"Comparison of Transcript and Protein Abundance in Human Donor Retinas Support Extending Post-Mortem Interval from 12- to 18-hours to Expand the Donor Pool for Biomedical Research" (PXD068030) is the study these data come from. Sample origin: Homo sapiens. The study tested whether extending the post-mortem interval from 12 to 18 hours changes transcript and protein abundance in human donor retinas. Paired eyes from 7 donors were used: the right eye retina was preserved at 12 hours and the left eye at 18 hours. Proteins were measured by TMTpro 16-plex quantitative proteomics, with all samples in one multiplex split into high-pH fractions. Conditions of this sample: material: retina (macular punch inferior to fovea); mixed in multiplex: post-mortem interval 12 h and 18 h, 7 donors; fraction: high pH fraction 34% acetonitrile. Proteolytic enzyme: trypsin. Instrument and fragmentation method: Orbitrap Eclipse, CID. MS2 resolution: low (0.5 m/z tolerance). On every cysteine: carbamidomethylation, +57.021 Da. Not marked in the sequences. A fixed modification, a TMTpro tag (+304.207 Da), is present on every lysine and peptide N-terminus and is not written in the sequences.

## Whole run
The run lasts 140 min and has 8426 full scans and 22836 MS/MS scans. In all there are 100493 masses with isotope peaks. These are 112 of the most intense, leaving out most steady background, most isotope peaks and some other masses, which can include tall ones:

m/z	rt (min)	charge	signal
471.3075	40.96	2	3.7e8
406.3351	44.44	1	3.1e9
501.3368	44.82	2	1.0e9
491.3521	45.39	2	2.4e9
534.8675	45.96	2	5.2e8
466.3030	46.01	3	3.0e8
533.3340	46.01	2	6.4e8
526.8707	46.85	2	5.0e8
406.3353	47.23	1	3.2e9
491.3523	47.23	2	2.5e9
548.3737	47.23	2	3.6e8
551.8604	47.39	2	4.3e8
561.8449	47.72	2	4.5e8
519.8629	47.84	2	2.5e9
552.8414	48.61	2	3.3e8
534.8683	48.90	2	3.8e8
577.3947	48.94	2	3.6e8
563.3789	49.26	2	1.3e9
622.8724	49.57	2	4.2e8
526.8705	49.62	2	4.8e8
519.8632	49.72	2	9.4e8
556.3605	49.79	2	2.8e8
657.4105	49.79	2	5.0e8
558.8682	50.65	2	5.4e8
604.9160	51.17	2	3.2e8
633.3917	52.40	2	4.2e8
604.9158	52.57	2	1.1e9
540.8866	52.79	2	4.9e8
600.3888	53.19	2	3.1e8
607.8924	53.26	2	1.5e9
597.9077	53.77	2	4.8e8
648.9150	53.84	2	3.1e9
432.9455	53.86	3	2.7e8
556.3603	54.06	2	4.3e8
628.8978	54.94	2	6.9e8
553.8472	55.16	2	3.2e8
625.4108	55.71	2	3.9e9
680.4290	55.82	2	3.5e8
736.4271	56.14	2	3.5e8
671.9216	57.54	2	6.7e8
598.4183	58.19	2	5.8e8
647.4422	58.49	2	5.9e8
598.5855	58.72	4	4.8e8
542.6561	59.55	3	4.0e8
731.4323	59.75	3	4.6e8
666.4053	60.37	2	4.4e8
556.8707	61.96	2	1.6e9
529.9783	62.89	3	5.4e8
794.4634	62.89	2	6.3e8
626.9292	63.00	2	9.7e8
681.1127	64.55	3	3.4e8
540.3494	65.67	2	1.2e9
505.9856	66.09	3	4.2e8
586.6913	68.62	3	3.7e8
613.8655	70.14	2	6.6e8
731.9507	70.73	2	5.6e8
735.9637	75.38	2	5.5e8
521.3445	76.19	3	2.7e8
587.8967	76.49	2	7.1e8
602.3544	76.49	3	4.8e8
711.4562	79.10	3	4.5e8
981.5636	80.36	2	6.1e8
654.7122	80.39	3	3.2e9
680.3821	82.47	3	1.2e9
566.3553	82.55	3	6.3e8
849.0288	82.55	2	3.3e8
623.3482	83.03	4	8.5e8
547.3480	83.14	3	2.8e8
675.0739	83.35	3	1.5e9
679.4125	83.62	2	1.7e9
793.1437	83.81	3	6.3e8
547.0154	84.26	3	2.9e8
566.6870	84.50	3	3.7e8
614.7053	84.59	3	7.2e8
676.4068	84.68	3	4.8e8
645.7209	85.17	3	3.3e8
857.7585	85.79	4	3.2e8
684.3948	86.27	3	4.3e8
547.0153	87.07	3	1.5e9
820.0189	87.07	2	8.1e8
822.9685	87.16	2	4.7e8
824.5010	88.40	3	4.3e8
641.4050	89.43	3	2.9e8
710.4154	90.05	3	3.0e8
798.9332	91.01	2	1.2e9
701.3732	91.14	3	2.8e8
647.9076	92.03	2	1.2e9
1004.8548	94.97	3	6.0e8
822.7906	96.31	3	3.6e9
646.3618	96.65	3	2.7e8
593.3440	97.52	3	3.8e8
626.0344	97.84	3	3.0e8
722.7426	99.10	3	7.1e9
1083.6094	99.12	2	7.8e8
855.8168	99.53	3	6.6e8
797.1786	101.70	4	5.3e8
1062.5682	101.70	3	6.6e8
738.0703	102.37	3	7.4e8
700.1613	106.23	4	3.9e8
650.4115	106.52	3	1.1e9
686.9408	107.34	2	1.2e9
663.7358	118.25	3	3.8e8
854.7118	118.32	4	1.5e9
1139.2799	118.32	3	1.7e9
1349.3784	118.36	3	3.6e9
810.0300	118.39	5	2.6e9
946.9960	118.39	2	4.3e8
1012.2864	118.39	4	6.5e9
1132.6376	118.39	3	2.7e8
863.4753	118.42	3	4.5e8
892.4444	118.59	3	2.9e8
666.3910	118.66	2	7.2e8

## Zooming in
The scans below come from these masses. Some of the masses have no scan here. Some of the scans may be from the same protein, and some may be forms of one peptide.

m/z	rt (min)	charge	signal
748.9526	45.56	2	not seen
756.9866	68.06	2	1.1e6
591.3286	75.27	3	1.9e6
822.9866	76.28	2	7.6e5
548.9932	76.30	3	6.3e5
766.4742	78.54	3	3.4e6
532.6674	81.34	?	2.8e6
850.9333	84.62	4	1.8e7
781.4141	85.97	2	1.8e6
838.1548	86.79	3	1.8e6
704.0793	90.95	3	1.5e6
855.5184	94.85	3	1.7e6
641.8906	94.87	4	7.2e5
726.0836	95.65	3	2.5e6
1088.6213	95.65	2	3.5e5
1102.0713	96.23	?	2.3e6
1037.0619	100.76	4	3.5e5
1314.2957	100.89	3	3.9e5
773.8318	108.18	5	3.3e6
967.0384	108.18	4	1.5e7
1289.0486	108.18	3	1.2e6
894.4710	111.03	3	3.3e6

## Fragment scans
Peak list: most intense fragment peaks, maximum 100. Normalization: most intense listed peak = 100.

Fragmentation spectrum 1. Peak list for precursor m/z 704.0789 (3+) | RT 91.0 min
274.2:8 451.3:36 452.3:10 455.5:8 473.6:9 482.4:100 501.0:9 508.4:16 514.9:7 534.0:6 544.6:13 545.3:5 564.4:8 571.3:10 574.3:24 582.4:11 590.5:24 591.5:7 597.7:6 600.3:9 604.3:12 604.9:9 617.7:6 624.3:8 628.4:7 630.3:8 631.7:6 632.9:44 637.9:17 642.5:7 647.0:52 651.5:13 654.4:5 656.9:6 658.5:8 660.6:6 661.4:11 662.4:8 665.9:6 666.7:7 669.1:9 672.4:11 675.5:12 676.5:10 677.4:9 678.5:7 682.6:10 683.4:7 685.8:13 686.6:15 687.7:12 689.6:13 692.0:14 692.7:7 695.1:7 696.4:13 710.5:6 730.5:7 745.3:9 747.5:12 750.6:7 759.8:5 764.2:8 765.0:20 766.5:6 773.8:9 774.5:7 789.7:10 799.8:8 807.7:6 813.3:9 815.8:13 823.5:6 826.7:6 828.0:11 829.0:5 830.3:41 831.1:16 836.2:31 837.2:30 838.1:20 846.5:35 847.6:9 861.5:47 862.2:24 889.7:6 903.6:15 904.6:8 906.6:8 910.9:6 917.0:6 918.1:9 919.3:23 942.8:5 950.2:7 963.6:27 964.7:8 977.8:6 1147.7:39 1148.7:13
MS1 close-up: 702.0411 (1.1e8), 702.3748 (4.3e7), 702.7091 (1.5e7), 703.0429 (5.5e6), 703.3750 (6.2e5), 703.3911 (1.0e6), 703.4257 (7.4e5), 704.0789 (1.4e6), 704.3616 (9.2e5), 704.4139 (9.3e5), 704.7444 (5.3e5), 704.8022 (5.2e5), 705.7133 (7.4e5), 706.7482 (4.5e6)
Match: ELSLVGPFPGLNMK
Estimated confidence: almost certain
From: Probable serine carboxypeptidase CPVL (CPVL, Q9H3G5)
Annotation:
mz,ion
451.3,y1
582.4,y2
696.4,y3
963.6,y6
482.4,y6²⁺
604.3,y8²⁺
632.9,y9²⁺
682.6,y10²⁺
747.5,b4
846.5,b5
903.6,b6
501.0,b7²⁺
1147.7,b8
574.3,b8²⁺
651.5,b10²⁺
765.0,b12²⁺
830.3,b13²⁺
452.3,y1 isotope
847.6,b5 isotope
904.6,b6 isotope
964.7,y6 isotope
1148.7,b8 isotope

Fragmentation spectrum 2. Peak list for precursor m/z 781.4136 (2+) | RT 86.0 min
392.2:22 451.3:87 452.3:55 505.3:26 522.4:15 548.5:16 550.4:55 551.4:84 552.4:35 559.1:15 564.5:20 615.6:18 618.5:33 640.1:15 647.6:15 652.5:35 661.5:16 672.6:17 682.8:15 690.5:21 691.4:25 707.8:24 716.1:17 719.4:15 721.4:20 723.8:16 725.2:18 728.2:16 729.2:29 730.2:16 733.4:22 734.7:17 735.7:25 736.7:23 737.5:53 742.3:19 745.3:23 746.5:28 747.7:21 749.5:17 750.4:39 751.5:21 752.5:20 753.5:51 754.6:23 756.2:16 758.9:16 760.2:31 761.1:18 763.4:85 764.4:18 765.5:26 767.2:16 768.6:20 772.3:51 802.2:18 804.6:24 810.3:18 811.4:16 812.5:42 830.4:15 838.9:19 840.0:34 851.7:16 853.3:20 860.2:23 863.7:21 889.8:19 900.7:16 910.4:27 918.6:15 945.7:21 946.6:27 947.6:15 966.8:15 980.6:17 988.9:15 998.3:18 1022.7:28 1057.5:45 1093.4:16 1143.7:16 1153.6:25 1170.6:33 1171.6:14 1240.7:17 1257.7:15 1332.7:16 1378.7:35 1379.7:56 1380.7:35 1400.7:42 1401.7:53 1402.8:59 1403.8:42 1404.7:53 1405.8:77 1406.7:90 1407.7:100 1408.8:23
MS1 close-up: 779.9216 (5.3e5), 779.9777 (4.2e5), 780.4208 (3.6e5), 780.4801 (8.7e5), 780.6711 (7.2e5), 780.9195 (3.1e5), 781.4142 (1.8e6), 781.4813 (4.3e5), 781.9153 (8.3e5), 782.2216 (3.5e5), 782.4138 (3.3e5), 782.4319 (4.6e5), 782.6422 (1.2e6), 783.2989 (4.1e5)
Match: SIFCPLMSFR
Estimated confidence: highly likely
From: WD repeat-containing protein 13 (WDR13, Q9H1Z4)
Annotation:
mz,ion
750.4,y6
910.4,y7
1057.5,y8
1170.6,y9
392.2,b1
505.3,b2
652.5,b3
812.5,b4
1022.7,b6
1153.6,b7
1240.7,b8
733.4,y6-NH3
772.3,prec-H2O²⁺
751.5,y6 isotope
1171.6,y9 isotope

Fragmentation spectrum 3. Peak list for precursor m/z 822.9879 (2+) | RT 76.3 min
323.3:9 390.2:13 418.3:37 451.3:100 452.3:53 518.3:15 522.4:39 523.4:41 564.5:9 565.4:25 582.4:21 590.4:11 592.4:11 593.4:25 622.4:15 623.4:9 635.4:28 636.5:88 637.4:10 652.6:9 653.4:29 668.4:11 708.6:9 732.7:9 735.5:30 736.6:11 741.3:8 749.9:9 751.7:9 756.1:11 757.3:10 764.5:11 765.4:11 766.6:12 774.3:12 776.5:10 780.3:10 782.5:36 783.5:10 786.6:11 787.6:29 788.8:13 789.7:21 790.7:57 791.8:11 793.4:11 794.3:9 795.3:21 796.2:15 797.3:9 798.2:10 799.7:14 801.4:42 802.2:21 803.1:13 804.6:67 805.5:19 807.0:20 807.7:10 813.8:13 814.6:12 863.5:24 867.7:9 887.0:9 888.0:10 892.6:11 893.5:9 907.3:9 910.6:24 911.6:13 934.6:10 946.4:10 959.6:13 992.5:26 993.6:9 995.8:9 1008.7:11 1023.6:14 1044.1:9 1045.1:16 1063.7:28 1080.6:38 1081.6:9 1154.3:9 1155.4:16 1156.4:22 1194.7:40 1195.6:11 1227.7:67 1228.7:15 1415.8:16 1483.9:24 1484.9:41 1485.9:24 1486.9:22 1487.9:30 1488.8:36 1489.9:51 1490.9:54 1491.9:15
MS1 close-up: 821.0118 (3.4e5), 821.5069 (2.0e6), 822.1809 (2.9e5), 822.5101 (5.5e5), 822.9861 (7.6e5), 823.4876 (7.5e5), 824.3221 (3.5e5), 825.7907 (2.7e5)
Match: LFGLQEAMK
Estimated confidence: almost certain
From: Retinoic acid-induced protein 1 (RAI1, Q7Z5J4)
Annotation:
mz,ion
451.3,y1
582.4,y2
653.4,y3
782.5,y4
910.6,y5
1023.6,y6
1080.6,y7
1227.7,y8
418.3,b1
565.4,b2
622.4,b3
735.5,b4
863.5,b5
992.5,b6
1063.7,b7
1194.7,b8
635.4,y3-H2O
764.5,y4-H2O
765.4,y4-NH3
390.2,a1
736.6,b4 isotope
783.5,y4 isotope
911.6,y5 isotope
993.6,b6 isotope
1081.6,y7 isotope
1195.6,b8 isotope
1228.7,y8 isotope

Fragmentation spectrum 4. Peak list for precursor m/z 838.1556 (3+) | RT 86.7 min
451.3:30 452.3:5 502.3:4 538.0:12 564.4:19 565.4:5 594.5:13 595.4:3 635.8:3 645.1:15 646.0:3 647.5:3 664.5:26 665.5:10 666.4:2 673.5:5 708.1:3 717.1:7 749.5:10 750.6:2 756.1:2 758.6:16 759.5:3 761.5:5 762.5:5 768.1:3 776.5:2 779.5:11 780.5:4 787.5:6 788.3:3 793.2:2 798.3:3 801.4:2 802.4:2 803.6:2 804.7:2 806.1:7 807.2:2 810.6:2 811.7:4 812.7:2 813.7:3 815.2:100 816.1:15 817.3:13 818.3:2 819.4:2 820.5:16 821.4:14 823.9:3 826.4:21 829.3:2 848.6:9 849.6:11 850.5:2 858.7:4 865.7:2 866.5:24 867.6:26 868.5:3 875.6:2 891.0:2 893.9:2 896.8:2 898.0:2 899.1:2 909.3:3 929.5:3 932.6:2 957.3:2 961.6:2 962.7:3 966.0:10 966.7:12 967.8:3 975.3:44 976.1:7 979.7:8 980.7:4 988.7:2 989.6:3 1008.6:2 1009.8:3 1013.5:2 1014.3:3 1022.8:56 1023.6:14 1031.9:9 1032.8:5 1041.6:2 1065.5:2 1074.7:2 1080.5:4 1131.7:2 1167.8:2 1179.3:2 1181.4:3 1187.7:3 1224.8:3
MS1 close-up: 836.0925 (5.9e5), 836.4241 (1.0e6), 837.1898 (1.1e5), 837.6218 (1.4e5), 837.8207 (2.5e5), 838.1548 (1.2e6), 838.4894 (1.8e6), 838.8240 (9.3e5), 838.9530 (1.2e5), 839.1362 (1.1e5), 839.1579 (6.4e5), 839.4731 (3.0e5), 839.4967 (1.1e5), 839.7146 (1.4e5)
Match: ASPSATLAALTGSTISNTLK
Estimated confidence: almost certain
From: Probable E3 ubiquitin-protein ligase HECTD4 (HECTD4, Q9Y4D8)
Annotation:
mz,ion
451.3,y1
564.4,y2
665.5,y3
779.5,y4
866.5,y5
979.7,y6
1224.8,y9
819.4,b6
1074.7,b9
538.0,b9²⁺
1187.7,b10
594.5,b10²⁺
645.1,b11²⁺
867.6,b16²⁺
975.3,b18²⁺
1031.9,b19²⁺
761.5,y4-H2O
762.5,y4-NH3
848.6,y5-H2O
849.6,y5-NH3
961.6,y6-H2O
664.5,b12-H2O²⁺
758.6,b14-H2O²⁺
815.2,b15-H2O²⁺
966.0,b18-H2O²⁺
1022.8,b19-H2O²⁺
452.3,y1 isotope
565.4,y2 isotope
666.4,y3 isotope
780.5,y4 isotope
850.5,y5-NH3 isotope
980.7,y6 isotope

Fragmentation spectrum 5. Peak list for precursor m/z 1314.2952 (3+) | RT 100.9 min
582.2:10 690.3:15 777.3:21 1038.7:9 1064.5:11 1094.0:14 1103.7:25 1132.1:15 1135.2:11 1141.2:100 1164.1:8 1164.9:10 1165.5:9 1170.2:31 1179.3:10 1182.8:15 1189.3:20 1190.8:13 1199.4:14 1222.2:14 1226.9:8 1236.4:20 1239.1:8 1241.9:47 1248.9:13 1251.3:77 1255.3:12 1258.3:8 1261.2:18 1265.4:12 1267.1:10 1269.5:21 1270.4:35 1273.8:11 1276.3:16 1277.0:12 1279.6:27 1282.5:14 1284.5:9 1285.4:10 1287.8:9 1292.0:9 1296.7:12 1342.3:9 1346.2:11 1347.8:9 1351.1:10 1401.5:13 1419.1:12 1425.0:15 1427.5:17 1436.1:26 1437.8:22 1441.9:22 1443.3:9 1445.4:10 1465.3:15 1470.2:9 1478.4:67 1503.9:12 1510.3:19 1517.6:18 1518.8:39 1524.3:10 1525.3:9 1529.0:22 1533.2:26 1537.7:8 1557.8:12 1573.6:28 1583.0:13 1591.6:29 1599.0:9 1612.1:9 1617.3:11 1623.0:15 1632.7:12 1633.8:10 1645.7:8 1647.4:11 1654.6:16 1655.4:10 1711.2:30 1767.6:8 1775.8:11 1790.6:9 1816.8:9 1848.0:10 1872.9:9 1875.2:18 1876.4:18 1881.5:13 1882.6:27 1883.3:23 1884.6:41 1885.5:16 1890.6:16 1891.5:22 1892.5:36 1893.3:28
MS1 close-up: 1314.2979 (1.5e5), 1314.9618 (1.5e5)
Match: no confident match

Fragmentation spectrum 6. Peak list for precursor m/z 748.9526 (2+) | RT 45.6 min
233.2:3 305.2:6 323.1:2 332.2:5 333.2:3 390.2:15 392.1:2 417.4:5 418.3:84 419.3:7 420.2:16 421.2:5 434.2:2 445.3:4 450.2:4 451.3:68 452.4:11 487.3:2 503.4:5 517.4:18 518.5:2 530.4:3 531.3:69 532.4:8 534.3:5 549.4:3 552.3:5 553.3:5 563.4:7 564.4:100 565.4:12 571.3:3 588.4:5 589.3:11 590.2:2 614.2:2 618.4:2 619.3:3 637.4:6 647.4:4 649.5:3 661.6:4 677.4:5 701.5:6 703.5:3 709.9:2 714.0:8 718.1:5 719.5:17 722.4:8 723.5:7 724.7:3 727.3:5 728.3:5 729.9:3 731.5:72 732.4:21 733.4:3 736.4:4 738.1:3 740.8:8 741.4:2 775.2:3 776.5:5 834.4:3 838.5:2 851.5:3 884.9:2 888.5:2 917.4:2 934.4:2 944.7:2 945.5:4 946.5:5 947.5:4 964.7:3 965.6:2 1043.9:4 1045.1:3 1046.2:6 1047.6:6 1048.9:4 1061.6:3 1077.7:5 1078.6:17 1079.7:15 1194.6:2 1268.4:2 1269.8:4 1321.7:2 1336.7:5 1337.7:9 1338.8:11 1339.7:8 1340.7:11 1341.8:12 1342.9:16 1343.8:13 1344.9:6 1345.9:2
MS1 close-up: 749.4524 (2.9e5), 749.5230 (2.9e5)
Match: no peptide assigned

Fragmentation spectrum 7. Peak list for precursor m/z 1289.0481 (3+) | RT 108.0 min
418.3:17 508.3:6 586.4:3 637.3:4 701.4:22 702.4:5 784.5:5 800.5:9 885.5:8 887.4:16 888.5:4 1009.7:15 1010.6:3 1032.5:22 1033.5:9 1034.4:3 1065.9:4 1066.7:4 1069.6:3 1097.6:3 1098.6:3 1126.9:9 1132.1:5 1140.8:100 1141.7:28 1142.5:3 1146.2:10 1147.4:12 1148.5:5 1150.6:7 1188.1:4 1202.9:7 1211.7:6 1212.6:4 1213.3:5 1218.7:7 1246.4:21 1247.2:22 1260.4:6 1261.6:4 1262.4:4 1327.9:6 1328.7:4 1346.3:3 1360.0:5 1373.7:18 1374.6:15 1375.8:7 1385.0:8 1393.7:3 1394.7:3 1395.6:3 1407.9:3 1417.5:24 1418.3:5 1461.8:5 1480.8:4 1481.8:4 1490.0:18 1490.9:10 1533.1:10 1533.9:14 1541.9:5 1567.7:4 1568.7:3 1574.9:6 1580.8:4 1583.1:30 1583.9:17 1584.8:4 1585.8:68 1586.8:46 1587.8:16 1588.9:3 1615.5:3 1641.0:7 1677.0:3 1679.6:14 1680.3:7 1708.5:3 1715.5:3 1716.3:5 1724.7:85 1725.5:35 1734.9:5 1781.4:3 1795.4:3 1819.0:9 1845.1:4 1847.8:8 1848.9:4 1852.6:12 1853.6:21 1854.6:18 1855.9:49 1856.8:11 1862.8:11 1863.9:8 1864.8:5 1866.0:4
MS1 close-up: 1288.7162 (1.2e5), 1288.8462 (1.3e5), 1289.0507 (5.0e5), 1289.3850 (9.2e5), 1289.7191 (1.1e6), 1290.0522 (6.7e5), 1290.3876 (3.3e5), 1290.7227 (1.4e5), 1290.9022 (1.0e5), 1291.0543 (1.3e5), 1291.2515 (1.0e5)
Match: LPADVSPINYSLCLKPDLLDFTFEGK
Estimated confidence: almost certain
From: Puromycin-sensitive aminopeptidase (NPEPPS, P55786)
Annotation:
mz,ion
508.3,y2
637.3,y3
885.5,y5
1032.5,y6
1373.7,y9
1585.8,y11
1009.7,y12²⁺
1146.2,y14²⁺
1327.9,y17²⁺
1490.0,y20²⁺
1583.1,y22²⁺
1724.7,y25²⁺
418.3,b1
586.4,b3
701.4,b4
800.5,b5
887.4,b6
1097.6,b8
1211.7,b9
1461.8,b11
1574.9,b12
1734.9,b13
1140.8,b15²⁺
1417.5,b20²⁺
1679.6,b24²⁺
1069.6,a8
1246.4,y16²⁺ or b17²⁺
1533.1,y21²⁺ or b22-NH3²⁺
702.4,b4 isotope
888.5,b6 isotope
1033.5,y6 isotope
1212.6,b9 isotope
1586.8,y11 isotope

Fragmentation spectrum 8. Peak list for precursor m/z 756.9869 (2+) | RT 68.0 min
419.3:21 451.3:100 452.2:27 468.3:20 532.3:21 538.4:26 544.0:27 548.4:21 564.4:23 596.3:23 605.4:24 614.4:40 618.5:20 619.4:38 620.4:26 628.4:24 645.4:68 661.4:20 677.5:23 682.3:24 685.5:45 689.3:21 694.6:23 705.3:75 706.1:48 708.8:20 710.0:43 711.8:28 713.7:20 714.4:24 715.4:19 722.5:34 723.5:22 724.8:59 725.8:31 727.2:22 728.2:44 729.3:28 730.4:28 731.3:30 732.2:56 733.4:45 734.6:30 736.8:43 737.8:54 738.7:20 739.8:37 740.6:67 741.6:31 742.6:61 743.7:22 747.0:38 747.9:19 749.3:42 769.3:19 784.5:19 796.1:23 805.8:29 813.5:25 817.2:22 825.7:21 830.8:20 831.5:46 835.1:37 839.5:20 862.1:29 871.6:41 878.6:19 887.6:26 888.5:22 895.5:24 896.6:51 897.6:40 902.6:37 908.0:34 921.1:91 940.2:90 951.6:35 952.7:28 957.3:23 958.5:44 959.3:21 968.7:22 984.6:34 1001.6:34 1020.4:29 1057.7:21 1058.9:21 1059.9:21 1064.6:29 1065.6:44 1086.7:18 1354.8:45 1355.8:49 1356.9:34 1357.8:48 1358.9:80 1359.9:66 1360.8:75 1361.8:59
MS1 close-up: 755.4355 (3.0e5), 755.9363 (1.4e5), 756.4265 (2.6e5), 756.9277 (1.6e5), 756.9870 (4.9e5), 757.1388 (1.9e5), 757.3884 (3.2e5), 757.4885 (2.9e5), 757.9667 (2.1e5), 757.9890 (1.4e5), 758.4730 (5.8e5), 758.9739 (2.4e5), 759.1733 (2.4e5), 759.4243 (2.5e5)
Match: not identified

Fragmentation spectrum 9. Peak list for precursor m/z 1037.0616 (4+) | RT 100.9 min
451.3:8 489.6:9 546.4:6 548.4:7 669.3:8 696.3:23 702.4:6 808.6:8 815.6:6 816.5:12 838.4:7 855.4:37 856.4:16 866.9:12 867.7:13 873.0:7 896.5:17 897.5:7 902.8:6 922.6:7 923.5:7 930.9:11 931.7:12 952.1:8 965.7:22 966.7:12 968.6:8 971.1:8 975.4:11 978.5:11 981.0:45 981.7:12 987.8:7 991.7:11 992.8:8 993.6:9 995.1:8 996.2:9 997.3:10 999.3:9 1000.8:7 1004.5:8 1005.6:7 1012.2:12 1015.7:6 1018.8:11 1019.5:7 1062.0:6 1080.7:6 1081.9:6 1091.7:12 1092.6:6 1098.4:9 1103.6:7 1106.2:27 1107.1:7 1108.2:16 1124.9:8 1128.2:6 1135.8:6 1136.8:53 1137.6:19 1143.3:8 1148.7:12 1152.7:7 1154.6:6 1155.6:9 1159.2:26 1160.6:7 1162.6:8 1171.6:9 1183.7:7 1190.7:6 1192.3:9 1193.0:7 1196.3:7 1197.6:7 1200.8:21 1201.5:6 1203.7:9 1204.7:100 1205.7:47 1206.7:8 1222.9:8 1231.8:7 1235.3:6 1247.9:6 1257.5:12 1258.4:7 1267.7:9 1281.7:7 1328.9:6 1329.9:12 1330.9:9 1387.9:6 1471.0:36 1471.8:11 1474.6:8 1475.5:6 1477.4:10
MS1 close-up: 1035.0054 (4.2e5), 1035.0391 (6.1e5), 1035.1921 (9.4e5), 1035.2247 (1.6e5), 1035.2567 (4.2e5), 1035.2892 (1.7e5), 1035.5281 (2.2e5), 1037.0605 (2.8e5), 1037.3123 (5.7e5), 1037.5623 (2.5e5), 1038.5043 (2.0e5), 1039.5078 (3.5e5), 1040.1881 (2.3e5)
Match: NSPVFELLPCGIIQGEPGAQPQLITFHPSFNK as its M+1 isotope
Estimated confidence: almost certain
From: Aladin (AAAS, Q9NRG9)
Annotation:
mz,ion
451.3,y1
896.5,y5
1281.7,y8
995.1,y15²⁺
696.3,y16³⁺
1108.2,y17²⁺
1136.8,y18²⁺
1200.8,y19²⁺
1257.5,y20²⁺
1471.0,y24²⁺
981.0,y24³⁺
1018.8,y25³⁺
702.4,b4
978.5,b6
1091.7,b7
1204.7,b8
1162.6,y7-H2O
897.5,y5 isotope
1092.6,b7 isotope
1205.7,b8 isotope

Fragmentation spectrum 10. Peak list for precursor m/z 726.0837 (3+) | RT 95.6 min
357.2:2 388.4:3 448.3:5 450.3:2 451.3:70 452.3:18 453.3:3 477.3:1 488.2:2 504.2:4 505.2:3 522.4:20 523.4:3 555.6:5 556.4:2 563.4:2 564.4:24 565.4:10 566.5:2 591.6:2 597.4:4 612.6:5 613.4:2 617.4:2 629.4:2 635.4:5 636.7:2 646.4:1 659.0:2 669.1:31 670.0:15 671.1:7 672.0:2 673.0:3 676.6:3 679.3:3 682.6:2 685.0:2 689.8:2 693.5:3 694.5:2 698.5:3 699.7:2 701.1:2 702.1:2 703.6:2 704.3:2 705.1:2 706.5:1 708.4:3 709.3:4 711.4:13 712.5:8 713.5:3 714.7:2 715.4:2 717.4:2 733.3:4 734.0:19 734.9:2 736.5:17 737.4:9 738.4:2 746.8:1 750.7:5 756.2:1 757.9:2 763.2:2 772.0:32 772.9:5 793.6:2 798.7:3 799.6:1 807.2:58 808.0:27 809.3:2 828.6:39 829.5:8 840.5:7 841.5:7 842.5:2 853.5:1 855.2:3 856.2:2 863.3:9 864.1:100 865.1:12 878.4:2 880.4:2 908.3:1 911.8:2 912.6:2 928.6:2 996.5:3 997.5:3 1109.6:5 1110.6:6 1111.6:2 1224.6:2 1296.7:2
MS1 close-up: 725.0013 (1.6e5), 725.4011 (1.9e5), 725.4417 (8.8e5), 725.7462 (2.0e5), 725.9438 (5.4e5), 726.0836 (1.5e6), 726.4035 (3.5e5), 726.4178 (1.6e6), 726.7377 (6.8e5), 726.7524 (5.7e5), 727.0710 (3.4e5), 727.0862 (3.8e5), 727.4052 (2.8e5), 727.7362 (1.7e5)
Match: TCGLPYINLEFLK
Estimated confidence: almost certain
From: Probable E3 ubiquitin-protein ligase HECTD4 (HECTD4, Q9Y4D8)
Annotation:
mz,ion
451.3,y1
564.4,y2
711.4,y3
840.5,y4
736.5,b4
996.5,b6
1109.6,b7
669.1,b9²⁺
807.2,b11²⁺
863.3,b12²⁺
693.5,y3-H2O
708.4,a4
452.3,y1 isotope
565.4,y2 isotope
737.4,b4 isotope

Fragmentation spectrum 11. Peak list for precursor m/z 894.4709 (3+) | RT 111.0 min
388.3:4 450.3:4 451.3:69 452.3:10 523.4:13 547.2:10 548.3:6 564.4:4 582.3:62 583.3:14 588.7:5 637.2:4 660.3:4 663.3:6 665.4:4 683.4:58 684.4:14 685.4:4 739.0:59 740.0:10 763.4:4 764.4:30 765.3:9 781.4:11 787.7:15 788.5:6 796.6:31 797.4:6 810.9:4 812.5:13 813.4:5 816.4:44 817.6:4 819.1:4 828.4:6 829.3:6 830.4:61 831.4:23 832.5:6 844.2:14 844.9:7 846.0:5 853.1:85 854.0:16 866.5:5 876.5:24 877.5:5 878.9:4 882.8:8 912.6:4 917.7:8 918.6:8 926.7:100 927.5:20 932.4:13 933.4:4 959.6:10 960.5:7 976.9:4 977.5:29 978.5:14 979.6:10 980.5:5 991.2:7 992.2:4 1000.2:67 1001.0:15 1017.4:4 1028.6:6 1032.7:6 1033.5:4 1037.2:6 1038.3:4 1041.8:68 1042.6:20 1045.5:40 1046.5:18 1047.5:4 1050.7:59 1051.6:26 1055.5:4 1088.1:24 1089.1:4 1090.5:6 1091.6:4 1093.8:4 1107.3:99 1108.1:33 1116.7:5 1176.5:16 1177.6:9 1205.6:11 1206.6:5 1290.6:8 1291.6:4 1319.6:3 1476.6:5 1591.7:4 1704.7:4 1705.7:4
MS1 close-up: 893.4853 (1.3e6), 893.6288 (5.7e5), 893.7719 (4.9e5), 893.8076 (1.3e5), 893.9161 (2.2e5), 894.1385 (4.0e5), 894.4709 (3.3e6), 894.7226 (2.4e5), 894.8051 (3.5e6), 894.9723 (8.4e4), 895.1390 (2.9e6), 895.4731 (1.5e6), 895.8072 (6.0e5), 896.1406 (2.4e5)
Match: TAADTPAIMNWDLFFTMK
Estimated confidence: almost certain
From: Prolyl endopeptidase-like (PREPL, Q4J6C6)
Annotation:
mz,ion
451.3,y1
582.3,y2
683.4,y3
830.4,y4
977.5,y5
1205.6,y7
819.1,y10²⁺
663.3,b4
764.4,b5
932.4,b7
1045.5,b8
523.4,b8²⁺
1176.5,b9
1290.6,b10
1476.6,b11
739.0,b11²⁺
1591.7,b12
796.6,b12²⁺
853.1,b13²⁺
926.7,b14²⁺
1000.2,b15²⁺
1050.7,b16²⁺
564.4,y2-H2O
665.4,y3-H2O
812.5,y4-H2O
1041.8,b16-H2O²⁺
1107.3,b17-H2O²⁺
959.6,y13²⁺ or y5-H2O
452.3,y1 isotope
583.3,y2 isotope
684.4,y3 isotope
765.3,b5 isotope
831.4,y4 isotope
933.4,b7 isotope
978.5,y5 isotope
1046.5,b8 isotope
1177.6,b9 isotope
1206.6,y7 isotope
1291.6,b10 isotope

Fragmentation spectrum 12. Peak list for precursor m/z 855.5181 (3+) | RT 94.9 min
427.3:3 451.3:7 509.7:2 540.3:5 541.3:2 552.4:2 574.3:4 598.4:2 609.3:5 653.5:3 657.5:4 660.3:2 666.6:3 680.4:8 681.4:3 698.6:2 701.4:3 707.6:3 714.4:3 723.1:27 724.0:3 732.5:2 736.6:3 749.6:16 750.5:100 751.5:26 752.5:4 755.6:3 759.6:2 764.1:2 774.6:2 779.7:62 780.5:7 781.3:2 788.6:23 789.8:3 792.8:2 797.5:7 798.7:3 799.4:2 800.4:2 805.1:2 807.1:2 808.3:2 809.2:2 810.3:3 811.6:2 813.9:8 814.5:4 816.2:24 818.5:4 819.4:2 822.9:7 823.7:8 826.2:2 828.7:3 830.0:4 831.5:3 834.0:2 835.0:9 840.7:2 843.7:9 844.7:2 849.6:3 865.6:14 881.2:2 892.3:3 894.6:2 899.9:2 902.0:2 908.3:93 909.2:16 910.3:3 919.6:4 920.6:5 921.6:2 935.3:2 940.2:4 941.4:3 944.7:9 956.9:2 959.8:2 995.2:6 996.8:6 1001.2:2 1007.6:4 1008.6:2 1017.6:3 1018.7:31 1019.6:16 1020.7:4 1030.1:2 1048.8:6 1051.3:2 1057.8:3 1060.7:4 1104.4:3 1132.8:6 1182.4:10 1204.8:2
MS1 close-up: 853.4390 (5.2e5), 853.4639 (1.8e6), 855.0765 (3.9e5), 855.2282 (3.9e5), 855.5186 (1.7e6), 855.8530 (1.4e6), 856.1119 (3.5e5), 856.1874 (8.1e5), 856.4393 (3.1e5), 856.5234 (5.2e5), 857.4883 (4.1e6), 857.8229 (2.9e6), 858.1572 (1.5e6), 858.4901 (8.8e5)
Match: SIVTTLVPSELISAVPTTK
Estimated confidence: almost certain
From: Nuclear receptor coactivator 6 (NCOA6, Q14686)
Annotation:
mz,ion
451.3,y1
552.4,y2
653.5,y3
750.5,y4
920.6,y6
1007.6,y7
919.6,b6
1018.7,b7
723.1,b11²⁺
779.7,b12²⁺
908.3,b15²⁺
788.6,b5-H2O
751.5,y4 isotope
789.8,b5-H2O isotope
921.6,y6 isotope
1008.6,y7 isotope
1019.6,b7 isotope

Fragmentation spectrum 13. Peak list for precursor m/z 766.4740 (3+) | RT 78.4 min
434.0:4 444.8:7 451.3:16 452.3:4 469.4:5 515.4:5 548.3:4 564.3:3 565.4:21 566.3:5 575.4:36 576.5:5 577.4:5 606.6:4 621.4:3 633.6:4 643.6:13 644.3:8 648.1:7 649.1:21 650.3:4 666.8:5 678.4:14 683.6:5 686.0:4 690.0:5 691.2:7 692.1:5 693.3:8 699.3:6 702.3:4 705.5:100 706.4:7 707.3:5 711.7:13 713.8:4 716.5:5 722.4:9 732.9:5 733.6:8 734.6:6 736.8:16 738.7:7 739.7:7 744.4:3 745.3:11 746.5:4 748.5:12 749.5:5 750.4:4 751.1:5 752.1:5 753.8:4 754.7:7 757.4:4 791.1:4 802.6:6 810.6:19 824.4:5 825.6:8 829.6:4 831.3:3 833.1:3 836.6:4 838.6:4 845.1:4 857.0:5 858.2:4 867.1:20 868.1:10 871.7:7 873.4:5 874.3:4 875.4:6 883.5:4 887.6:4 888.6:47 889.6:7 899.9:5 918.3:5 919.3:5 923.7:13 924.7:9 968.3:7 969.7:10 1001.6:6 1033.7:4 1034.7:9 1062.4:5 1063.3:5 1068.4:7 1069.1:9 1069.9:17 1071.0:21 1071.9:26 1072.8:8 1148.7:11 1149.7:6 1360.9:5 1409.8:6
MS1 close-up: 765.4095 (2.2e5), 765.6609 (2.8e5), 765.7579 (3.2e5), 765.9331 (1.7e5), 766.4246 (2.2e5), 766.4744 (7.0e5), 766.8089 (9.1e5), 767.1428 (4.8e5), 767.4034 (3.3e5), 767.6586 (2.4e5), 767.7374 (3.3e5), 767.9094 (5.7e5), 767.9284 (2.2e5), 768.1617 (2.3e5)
Match: EKAPDFLPLLNK
Estimated confidence: almost certain
From: Protein XRP2 (RP2, O75695)
Annotation:
mz,ion
451.3,y1
565.4,y2
678.4,y3
888.6,y5
1148.7,y7
1360.9,y9
716.5,y10²⁺
1034.7,b4
649.1,b6²⁺
1409.8,b7
705.5,b7²⁺
810.6,b9²⁺
867.1,b10²⁺
838.6,a2
452.3,y1 isotope
566.3,y2 isotope
889.6,y5 isotope

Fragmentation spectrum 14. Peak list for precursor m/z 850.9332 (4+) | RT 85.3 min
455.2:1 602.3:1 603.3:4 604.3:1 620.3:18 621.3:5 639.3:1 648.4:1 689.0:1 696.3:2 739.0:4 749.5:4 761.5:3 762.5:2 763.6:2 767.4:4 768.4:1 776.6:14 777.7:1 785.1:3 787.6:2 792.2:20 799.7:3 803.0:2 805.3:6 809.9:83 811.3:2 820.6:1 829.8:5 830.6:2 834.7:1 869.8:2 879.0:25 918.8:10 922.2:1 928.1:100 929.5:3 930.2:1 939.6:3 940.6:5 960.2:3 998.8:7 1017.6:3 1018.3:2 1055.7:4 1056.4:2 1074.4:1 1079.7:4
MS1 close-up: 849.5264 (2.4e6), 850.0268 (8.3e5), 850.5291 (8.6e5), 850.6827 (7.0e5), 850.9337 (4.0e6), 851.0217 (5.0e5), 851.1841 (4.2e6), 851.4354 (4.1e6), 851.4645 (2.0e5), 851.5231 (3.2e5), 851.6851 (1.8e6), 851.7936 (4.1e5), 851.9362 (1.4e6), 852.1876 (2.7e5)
Match: none found

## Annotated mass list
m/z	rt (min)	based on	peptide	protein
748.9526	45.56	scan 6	unassigned	-
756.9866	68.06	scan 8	unassigned	-
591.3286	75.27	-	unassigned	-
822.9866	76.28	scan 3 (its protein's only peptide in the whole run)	LFGLQEAMK	RAI1 (rests on one peptide)
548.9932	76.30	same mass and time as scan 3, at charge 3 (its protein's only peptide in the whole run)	LFGLQEAMK	RAI1 (rests on one peptide)
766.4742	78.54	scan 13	EKAPDFLPLLNK	RP2
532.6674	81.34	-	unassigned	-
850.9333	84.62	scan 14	unassigned	-
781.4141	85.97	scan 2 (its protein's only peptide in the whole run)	SIFCPLMSFR	WDR13 (rests on one peptide)
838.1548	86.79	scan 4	ASPSATLAALTGSTISNTLK	HECTD4
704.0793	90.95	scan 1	ELSLVGPFPGLNMK	CPVL
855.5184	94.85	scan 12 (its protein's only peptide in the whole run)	SIVTTLVPSELISAVPTTK	NCOA6 (rests on one peptide)
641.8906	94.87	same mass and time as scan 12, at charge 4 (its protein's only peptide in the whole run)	SIVTTLVPSELISAVPTTK	NCOA6 (rests on one peptide)
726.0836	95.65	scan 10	TCGLPYINLEFLK	HECTD4
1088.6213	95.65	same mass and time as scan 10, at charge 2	TCGLPYINLEFLK	HECTD4
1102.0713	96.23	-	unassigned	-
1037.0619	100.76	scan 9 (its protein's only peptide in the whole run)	NSPVFELLPCGIIQGEPGAQPQLITFHPSFNK as its M+1 isotope	AAAS (rests on one peptide)
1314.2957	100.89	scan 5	unassigned	-
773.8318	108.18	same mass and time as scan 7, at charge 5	LPADVSPINYSLCLKPDLLDFTFEGK	NPEPPS
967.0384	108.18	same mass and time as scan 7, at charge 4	LPADVSPINYSLCLKPDLLDFTFEGK	NPEPPS
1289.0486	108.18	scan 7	LPADVSPINYSLCLKPDLLDFTFEGK	NPEPPS
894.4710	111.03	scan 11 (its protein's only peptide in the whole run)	TAADTPAIMNWDLFFTMK	PREPL (rests on one peptide)

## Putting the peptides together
- Scans 4 and 10: 2 peptides of Probable E3 ubiquitin-protein ligase HECTD4 (HECTD4, Q9Y4D8). These scans cover residues 92-111 and 3865-3877 of its 3996 residues.